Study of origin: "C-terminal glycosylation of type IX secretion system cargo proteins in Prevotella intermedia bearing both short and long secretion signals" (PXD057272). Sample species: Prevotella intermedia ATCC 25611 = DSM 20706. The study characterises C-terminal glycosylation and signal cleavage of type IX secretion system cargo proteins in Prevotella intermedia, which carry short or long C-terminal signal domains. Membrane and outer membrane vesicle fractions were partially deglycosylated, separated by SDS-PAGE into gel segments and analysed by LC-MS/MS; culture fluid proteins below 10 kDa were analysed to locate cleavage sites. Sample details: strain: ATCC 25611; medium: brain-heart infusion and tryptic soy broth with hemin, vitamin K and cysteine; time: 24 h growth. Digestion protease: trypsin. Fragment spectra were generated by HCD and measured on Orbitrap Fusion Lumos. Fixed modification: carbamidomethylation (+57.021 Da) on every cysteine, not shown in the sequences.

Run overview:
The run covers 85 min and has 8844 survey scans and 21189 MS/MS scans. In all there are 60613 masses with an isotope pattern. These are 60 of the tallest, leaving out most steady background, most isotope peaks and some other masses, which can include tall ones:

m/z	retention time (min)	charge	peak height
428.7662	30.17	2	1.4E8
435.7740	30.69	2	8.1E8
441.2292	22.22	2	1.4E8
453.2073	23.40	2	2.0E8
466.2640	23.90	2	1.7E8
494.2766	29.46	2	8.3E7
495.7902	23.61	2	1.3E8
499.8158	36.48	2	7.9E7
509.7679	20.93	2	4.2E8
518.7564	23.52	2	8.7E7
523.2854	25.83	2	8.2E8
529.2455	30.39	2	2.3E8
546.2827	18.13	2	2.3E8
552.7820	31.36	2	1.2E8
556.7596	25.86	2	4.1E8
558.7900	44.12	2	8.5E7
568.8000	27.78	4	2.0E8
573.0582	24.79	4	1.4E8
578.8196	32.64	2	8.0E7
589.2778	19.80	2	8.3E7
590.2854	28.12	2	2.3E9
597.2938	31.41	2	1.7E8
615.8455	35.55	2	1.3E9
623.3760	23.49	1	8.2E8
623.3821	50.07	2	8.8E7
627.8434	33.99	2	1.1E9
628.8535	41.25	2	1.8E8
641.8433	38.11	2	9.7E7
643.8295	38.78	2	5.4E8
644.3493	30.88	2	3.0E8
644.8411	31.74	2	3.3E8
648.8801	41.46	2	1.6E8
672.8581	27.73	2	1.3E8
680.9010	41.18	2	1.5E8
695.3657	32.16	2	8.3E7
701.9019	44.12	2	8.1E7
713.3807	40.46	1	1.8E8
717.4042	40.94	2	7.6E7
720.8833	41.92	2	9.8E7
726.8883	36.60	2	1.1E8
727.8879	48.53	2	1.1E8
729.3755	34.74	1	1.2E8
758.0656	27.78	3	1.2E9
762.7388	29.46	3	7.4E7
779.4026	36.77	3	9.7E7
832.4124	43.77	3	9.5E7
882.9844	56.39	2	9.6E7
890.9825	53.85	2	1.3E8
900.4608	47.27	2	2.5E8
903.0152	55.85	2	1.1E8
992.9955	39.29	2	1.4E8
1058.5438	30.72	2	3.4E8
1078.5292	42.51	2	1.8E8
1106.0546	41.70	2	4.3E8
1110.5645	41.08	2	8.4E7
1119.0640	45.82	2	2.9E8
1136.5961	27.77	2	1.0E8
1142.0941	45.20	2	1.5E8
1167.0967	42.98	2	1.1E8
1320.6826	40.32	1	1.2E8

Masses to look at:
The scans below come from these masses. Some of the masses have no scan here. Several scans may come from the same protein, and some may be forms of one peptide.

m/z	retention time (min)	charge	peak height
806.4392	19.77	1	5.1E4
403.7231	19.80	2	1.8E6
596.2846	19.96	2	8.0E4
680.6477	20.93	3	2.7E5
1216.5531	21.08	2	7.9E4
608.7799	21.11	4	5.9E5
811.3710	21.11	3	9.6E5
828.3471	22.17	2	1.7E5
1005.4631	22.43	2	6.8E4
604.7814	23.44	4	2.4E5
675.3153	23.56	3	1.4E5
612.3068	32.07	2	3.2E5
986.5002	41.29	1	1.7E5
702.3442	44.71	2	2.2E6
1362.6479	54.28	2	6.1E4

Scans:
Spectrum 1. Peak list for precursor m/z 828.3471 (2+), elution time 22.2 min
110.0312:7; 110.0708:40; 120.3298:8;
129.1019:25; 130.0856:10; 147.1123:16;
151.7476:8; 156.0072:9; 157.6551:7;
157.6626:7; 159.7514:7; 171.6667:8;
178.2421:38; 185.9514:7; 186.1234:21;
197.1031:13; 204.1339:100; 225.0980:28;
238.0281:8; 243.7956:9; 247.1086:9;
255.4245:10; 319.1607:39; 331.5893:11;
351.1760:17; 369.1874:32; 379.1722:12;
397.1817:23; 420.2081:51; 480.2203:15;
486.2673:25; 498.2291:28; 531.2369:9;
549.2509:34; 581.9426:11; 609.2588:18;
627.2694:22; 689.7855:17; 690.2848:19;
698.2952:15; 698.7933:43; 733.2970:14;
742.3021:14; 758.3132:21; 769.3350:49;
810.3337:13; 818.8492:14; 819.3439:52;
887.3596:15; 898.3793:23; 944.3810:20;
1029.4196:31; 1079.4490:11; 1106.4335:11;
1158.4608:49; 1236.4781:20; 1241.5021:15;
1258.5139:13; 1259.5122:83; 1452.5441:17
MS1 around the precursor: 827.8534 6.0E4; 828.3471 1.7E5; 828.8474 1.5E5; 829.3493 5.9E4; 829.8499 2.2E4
Assigned peaks:
147.1123,y1+
204.1339,y2+
319.1607,y3+
420.2081,y4+
549.2509,y5+
769.3350,y7+
898.3793,y8+
1029.4196,y9+
1158.4608,y10+
1259.5122,y11+
698.7933,y12++
742.3021,y13++
397.1817,b4+
498.2291,b5+
627.2694,b6+
758.3132,b7+
887.3596,b8+
944.3810,b9+
1236.4781,b11+
1452.5441,b13+
129.1019,y1-H2O+
130.0856,y1-NH3+
186.1234,y2-H2O+
531.2369,y5-H2O+
1241.5021,y11-H2O+
689.7855,y12-H2O++
733.2970,y13-H2O++
379.1722,b4-H2O+
480.2203,b5-H2O+
609.2588,b6-H2O+
369.1874,a4+
819.3439,p-H2O++
197.1031,internal SH-CO
225.0980,internal SH
110.0708,H immonium
690.2848,y12-H2O++ 13C
Best hit: ATSHTEMQ[Deamidated]GYETDGK
Conf.: 99%
Other candidates: n/a
From: PorT family protein (CTI18_05610, A0A2G8IBC9)

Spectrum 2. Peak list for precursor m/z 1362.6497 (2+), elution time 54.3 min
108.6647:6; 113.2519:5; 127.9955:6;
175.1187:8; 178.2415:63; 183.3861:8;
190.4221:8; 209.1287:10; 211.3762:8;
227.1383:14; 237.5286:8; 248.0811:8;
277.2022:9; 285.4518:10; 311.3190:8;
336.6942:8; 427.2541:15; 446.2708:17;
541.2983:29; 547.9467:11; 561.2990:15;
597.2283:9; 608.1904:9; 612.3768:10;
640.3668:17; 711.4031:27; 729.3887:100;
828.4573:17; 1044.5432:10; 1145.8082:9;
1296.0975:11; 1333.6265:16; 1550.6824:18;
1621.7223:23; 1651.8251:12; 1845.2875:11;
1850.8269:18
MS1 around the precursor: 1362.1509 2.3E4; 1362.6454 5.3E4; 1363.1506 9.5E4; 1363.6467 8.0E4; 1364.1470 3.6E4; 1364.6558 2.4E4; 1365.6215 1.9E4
Assigned peaks:
175.1187,y1+
446.2708,y4+
561.2990,y5+
729.3887,y7+
828.4573,y8+
1333.6265,y12+
1550.6824,y14+
1621.7223,y15+
1850.8269,y17+
227.1383,b2+
427.2541,b4+
541.2983,b6+
640.3668,b7+
711.4031,b8+
209.1287,b2-H2O+
Best hit: [Acetyl]-LALSGGVAYTQAGCNFEDVPADLSAR
Conf.: 90%
Other candidates: n/a
From: PorT family protein (CTI18_05610, A0A2G8IBC9)

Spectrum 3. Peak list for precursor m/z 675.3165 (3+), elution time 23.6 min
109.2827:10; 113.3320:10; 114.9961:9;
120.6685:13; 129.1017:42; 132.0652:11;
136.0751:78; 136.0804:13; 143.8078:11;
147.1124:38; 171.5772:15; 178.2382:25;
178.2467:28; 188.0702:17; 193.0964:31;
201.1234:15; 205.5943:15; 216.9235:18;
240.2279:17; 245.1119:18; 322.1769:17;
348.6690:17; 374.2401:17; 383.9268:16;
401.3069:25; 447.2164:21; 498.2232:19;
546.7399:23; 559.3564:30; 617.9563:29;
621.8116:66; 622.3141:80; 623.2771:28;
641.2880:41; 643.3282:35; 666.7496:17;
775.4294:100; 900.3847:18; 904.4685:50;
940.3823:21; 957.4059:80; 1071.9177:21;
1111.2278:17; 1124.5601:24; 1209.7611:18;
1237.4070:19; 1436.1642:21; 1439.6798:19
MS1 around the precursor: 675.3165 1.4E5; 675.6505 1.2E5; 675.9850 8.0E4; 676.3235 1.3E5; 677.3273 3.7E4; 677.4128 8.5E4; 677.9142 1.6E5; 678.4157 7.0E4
Assigned peaks:
147.1124,y1+
374.2401,y4+
559.3564,y6+
775.4294,y8+
904.4685,y9+
1124.5601,y11+
617.9563,y17+++
498.2232,b5+
641.2880,b6+
900.3847,b8+
957.4059,b9+
129.1017,y1-H2O+
623.2771,b6-H2O+
940.3823,b9-NH3+
245.1119,internal TE[Methyl]
136.0751,Y immonium
Best hit: ATSHTE[Methyl]MQGYETDGKGGIK
Conf.: 85%
Other candidates: n/a
From: PorT family protein (CTI18_05610, A0A2G8IBC9)

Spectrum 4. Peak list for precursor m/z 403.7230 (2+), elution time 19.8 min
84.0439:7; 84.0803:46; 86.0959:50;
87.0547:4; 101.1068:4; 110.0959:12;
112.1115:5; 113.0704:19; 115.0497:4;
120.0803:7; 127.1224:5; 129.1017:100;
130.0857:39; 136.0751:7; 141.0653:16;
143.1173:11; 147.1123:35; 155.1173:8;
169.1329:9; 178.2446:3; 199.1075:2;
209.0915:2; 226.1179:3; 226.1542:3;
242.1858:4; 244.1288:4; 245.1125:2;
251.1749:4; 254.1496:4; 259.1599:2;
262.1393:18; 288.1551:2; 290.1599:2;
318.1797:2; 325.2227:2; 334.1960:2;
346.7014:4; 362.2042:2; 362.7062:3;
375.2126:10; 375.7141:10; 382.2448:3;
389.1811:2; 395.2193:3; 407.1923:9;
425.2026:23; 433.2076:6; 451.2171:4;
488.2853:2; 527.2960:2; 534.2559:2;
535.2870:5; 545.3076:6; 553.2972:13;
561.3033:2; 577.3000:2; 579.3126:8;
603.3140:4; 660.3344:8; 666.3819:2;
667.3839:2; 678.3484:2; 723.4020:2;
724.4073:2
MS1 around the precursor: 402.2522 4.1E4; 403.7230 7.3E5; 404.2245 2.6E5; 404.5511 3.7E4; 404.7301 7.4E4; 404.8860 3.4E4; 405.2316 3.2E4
Assigned peaks:
147.1123,y1+
262.1393,y2+
425.2026,y3+
553.2972,y4+
666.3819,y5+
723.4020,y6+
362.2042,y6++
84.0439,b1+
141.0653,b2+
254.1496,b3+
382.2448,b4+
545.3076,b5+
660.3344,b6+
129.1017,y1-H2O+
130.0857,y1-NH3+
244.1288,y2-H2O+
245.1125,y2-NH3+
407.1923,y3-H2O+
535.2870,y4-H2O+
527.2960,b5-H2O+
113.0704,a2+
226.1542,a3+
242.1858,internal IK
84.0803,K-NH3 immonium
86.0959,L/I immonium
101.1068,K immonium
136.0751,Y immonium
Best hit: [Delta:H(2)C(2)]-GGIKYDK
Conf.: 90%
Other candidates: n/a
From: PorT family protein (CTI18_05610, A0A2G8IBC9)

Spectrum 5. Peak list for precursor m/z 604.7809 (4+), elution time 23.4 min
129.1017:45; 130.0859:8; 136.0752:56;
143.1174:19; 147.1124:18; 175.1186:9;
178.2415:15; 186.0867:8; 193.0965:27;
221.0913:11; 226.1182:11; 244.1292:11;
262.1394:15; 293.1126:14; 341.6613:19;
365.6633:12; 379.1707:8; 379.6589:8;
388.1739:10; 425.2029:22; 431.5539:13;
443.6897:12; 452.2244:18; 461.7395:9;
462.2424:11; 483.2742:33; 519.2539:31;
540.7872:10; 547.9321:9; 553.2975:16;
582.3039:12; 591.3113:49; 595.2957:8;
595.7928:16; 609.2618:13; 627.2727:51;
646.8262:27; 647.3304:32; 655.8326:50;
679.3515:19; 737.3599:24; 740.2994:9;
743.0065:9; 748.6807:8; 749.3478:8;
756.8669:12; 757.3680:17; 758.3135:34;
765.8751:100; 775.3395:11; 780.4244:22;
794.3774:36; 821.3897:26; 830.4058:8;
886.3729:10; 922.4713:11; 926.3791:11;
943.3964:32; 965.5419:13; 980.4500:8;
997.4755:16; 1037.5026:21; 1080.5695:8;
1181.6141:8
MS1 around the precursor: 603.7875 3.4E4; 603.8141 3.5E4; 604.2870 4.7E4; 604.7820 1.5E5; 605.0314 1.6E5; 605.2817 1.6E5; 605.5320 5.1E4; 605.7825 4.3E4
Relative to scan 1, the neutral mass is about 760.41 Da heavier. The peaks in common include scan 1's b6+, b7+ and y1+.
Assigned peaks:
147.1124,y1+
262.1394,y2+
425.2029,y3+
553.2975,y4+
780.4244,y7+
965.5419,y9+
483.2742,y9++
1080.5695,y10+
540.7872,y10++
1181.6141,y11+
591.3113,y11++
655.8326,y12++
737.3599,y13++
765.8751,y14++
748.6807,y20+++
627.2727,b6+
758.3135,b7+
379.6589,b7++
886.3729,b8+
443.6897,b8++
943.3964,b9+
129.1017,y1-H2O+
130.0859,y1-NH3+
244.1292,y2-H2O+
582.3039,y11-H2O++
646.8262,y12-H2O++
756.8669,y14-H2O++
757.3680,y14-NH3++
821.3897,y15-NH3++
379.1707,b4-H2O+
609.2618,b6-H2O+
740.2994,b7-H2O+
186.0867,internal QG
193.0965,internal GY-CO
221.0913,internal GY
293.1126,internal YE
136.0752,Y immonium
647.3304,y12-H2O++ 13C
Best hit: ATSHTEMQGYETDGKGGIKYDK
Conf.: 99%
Other candidates: n/a
From: PorT family protein (CTI18_05610, A0A2G8IBC9)
Apparently also in the isolation window: GIDKDNIYNR (2+), giving y1+ 175.1186, y3+ 452.2244, y5+ 679.3515, y6+ 794.3774, y7+ 922.4713, y8+ 1037.5026

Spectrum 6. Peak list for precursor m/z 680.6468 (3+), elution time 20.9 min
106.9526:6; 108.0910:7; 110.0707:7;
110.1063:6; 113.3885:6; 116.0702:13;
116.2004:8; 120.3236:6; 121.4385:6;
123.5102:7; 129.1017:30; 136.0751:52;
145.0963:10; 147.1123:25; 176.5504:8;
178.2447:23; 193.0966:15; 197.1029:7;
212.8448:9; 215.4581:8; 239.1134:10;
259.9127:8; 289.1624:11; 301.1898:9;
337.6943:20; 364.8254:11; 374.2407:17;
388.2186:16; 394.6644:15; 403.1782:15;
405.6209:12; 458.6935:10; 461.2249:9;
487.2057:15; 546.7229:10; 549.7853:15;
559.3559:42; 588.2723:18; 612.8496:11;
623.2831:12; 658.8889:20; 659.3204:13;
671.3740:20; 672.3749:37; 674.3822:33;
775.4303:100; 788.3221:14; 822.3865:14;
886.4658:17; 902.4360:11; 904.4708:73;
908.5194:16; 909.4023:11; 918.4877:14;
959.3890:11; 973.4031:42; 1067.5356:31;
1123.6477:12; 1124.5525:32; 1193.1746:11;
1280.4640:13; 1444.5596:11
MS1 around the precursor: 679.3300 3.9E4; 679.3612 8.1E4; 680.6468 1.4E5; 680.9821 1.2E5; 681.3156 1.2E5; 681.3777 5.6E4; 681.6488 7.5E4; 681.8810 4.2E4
Compared with scan 3, the neutral mass is about 15.99 Da heavier. Recurring here: scan 3's y1+, y4+, y6+, y8+, y9+ and y11+. Shifted by that mass: that scan's b9+ to 973.4031.
Assigned peaks:
147.1123,y1+
374.2407,y4+
559.3559,y6+
674.3822,y7+
337.6943,y7++
775.4303,y8+
388.2186,y8++
904.4708,y9+
1067.5356,y10+
1124.5525,y11+
822.3865,y15++
788.3221,b7+
394.6644,b7++
458.6935,b8++
973.4031,b9+
487.2057,b9++
129.1017,y1-H2O+
886.4658,y9-H2O+
623.2831,b6-H2O+
909.4023,b9-CH4SO+
145.0963,a2+
659.3204,p-CH4SO+++
239.1134,internal HT
110.0707,H immonium
136.0751,Y immonium
Best hit: ATSHTE[Methyl]M[Oxidation]QGYETDGKGGIK
Conf.: 85%
Other candidates: n/a
From: PorT family protein (CTI18_05610, A0A2G8IBC9)

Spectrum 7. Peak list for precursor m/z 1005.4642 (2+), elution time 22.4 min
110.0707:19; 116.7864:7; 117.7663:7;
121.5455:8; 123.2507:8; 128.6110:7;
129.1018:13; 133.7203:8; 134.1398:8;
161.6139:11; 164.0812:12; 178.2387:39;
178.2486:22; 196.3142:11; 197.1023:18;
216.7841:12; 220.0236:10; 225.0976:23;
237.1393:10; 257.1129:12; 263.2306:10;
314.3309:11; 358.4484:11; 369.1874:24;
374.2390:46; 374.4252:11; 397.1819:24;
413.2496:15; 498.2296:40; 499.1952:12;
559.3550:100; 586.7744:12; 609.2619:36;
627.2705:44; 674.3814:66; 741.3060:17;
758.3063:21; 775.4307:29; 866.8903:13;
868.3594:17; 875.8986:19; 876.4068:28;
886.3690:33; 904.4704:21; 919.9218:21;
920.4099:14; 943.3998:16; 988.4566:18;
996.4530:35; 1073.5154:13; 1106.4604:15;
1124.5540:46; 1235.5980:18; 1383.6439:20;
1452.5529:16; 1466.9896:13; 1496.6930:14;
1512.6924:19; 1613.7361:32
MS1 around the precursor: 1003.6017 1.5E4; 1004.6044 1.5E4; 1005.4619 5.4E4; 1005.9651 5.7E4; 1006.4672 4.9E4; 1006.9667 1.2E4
Relative to scan 3, the neutral mass is about 14.01 Da lighter. The peaks in common include that scan's b5+, y4+, y6+, y8+, y9+ and y11+. Shifted by that mass: scan 3's b6+ to 627.2705, b8+ to 886.3690.
Assigned peaks:
374.2390,y4+
559.3550,y6+
674.3814,y7+
775.4307,y8+
904.4704,y9+
1124.5540,y11+
1383.6439,y13+
1512.6924,y14+
1613.7361,y15+
875.8986,y16++
397.1819,b4+
498.2296,b5+
627.2705,b6+
758.3063,b7+
886.3690,b8+
1106.4604,b10+
129.1018,y1-H2O+
866.8903,y16-H2O++
609.2619,b6-H2O+
868.3594,b8-H2O+
369.1874,a4+
996.4530,p-H2O++
197.1023,internal SH-CO
225.0976,internal SH
499.1952,internal HTEM
110.0707,H immonium
876.4068,y16++ 13C
Best hit: ATSHTEMQGYETDGKGGIK
Conf.: 99%
Other candidates: n/a
From: PorT family protein (CTI18_05610, A0A2G8IBC9)

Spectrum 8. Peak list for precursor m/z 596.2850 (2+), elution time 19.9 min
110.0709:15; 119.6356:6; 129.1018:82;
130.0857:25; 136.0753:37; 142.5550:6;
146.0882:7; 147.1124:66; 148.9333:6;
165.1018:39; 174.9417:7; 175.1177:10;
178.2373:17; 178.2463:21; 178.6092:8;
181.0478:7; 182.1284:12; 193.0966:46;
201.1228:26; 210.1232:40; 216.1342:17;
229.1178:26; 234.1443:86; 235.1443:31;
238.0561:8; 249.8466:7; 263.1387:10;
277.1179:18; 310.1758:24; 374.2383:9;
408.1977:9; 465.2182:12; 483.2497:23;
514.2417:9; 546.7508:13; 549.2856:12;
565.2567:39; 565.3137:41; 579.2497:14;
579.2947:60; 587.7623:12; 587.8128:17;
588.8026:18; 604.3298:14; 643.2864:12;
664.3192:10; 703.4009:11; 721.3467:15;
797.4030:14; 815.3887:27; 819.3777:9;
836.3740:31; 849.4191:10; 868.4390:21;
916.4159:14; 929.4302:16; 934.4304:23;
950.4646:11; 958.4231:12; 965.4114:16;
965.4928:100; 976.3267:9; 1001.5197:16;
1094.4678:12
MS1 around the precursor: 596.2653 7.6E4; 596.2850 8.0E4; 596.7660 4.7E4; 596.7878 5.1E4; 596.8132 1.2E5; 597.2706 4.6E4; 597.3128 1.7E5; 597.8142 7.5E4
Assigned peaks: -
Best hit: no confident match

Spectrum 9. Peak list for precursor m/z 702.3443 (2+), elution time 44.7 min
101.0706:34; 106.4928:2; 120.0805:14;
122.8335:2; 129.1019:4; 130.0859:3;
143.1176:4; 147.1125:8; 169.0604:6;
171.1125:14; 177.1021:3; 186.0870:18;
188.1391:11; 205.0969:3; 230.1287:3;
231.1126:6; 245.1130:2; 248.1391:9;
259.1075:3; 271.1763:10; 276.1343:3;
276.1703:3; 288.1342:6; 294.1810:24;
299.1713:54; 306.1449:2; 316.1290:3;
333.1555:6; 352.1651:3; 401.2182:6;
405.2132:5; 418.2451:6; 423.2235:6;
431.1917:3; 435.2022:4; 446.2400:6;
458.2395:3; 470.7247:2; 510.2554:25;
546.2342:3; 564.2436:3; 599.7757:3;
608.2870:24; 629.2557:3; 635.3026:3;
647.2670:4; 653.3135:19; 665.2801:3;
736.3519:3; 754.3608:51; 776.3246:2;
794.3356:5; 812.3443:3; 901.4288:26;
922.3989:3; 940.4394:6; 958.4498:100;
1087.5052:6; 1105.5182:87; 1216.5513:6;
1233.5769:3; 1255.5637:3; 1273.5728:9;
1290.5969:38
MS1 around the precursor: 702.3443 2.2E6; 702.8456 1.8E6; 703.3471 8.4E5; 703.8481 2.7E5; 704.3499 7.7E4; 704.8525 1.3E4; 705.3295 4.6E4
Assigned peaks: -
Best hit: no reliable match

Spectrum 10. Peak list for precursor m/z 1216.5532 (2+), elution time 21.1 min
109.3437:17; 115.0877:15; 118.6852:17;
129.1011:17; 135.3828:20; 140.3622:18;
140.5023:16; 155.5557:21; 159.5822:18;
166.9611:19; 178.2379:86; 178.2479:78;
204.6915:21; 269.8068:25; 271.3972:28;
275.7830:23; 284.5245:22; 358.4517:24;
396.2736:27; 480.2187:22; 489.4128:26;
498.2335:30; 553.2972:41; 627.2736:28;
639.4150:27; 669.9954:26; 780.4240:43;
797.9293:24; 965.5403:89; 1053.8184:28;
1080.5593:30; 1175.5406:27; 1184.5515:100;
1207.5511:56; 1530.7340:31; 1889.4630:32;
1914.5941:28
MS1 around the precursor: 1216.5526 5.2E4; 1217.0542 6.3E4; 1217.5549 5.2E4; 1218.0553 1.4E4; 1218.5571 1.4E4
Compared with scan 5, the neutral mass is about 16.00 Da heavier. Recurring here: scan 5's b6+, y4+, y7+, y9+ and y10+.
Assigned peaks:
553.2972,y4+
780.4240,y7+
965.5403,y9+
1080.5593,y10+
1530.7340,y14+
498.2335,b5+
627.2736,b6+
129.1011,y1-H2O+
480.2187,b5-H2O+
1184.5515,p-CH4SO++
1207.5511,p-H2O++
Best hit: ATSHTEM[Oxidation]QGYETDGKGGIKYDK
Conf.: 90%
Other candidates: n/a
From: PorT family protein (CTI18_05610, A0A2G8IBC9)

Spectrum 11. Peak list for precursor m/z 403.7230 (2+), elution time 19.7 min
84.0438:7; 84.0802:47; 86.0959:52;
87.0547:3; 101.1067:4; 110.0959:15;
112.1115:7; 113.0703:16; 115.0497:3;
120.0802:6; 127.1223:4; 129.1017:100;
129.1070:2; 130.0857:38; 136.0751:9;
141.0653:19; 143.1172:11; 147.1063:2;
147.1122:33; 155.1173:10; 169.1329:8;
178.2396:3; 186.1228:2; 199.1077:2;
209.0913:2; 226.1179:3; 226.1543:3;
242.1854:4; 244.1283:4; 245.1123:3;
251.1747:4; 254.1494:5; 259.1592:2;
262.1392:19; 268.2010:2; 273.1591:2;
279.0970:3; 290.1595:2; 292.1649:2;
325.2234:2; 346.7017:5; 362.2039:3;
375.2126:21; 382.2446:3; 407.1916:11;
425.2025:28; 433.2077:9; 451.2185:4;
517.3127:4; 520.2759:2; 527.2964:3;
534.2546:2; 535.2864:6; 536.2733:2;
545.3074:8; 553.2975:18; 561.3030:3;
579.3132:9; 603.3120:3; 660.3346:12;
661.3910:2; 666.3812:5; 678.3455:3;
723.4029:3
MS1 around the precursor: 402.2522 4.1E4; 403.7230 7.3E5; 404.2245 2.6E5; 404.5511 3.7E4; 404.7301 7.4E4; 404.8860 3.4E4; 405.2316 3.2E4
Same precursor as scan 4 and at about the same time. Shared peaks include that scan's b6+, y1+, y2+, y3+, y4+, y5+, y6+ and y6++.
Assigned peaks:
147.1122,y1+
262.1392,y2+
425.2025,y3+
553.2975,y4+
666.3812,y5+
723.4029,y6+
362.2039,y6++
84.0438,b1+
141.0653,b2+
254.1494,b3+
382.2446,b4+
545.3074,b5+
273.1591,b5++
660.3346,b6+
129.1017,y1-H2O+
130.0857,y1-NH3+
244.1283,y2-H2O+
245.1123,y2-NH3+
407.1916,y3-H2O+
535.2864,y4-H2O+
536.2733,y4-NH3+
527.2964,b5-H2O+
113.0703,a2+
226.1543,a3+
517.3127,a5+
242.1854,internal IK
279.0970,internal YD
292.1649,internal KY
520.2759,internal IKYD
84.0802,K-NH3 immonium
86.0959,L/I immonium
101.1067,K immonium
136.0751,Y immonium
Best hit: [Delta:H(2)C(2)]-GGIKYDK
Conf.: 90%
Other candidates: n/a
From: PorT family protein (CTI18_05610, A0A2G8IBC9)

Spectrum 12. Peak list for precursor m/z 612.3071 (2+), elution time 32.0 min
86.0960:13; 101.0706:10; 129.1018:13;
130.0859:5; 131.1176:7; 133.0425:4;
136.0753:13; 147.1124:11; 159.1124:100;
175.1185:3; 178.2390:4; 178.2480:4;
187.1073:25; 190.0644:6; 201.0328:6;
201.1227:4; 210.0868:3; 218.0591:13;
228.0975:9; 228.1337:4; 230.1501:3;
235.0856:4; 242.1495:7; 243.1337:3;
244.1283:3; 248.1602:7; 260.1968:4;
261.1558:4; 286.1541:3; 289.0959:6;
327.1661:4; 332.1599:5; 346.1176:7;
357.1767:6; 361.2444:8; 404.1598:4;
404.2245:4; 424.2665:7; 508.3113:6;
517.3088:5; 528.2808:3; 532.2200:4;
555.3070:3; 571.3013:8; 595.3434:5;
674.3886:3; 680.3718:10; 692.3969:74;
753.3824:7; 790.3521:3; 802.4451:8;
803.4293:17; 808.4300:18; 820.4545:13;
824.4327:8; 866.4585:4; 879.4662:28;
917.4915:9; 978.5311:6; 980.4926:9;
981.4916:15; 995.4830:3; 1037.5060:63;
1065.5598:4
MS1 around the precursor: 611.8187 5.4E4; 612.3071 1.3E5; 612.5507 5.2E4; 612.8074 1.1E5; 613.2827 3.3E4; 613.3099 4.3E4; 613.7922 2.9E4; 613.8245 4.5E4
Assigned peaks:
147.1124,y1+
248.1602,y2+
361.2444,y3+
508.3113,y4+
595.3434,y5+
692.3969,y6+
820.4545,y7+
980.4926,y8+
1037.5060,y9+
187.1073,b2+
244.1283,b3+
404.1598,b4+
532.2200,b5+
129.1018,y1-H2O+
130.0859,y1-NH3+
230.1501,y2-H2O+
674.3886,y6-H2O+
802.4451,y7-H2O+
803.4293,y7-NH3+
159.1124,a2+
190.0644,internal GC-CO
218.0591,internal GC
289.0959,internal CQ
332.1599,internal PSF
346.1176,internal GCQ
86.0960,L/I immonium
101.0706,Q immonium
133.0425,C(cam) immonium
Best hit: SVGCQPSFLTK
Conf.: 99%
Other candidates: n/a
From: PorT family protein (CTI18_05610, A0A2G8IBC9)

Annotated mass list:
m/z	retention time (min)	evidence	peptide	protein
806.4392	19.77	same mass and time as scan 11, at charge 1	[Delta:H(2)C(2)]-GGIKYDK	PorT family protein (A0A2G8IBC9)
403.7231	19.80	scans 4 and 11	[Delta:H(2)C(2)]-GGIKYDK	PorT family protein (A0A2G8IBC9)
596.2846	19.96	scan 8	unassigned	-
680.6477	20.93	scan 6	ATSHTE[Methyl]M[Oxidation]QGYETDGKGGIK	PorT family protein (A0A2G8IBC9)
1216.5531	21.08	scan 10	ATSHTEM[Oxidation]QGYETDGKGGIKYDK	PorT family protein (A0A2G8IBC9)
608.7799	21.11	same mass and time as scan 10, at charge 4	ATSHTEM[Oxidation]QGYETDGKGGIKYDK	PorT family protein (A0A2G8IBC9)
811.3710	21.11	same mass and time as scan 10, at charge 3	ATSHTEM[Oxidation]QGYETDGKGGIKYDK	PorT family protein (A0A2G8IBC9)
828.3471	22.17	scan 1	ATSHTEMQ[Deamidated]GYETDGK	PorT family protein (A0A2G8IBC9)
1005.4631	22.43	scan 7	ATSHTEMQGYETDGKGGIK	PorT family protein (A0A2G8IBC9)
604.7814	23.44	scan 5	ATSHTEMQGYETDGKGGIKYDK	PorT family protein (A0A2G8IBC9)
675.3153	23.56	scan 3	ATSHTE[Methyl]MQGYETDGKGGIK	PorT family protein (A0A2G8IBC9)
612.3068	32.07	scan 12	SVGCQPSFLTK	PorT family protein (A0A2G8IBC9)
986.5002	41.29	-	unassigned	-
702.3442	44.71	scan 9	unassigned	-
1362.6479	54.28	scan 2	[Acetyl]-LALSGGVAYTQAGCNFEDVPADLSAR	PorT family protein (A0A2G8IBC9)

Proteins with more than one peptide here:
- Scans 1, 2, 3, 4, 5, 6, 7, 10, 11 and 12: 6 peptides of PorT family protein (CTI18_05610, A0A2G8IBC9). These scans cover residues 74-99 and 131-163 of its 229 residues.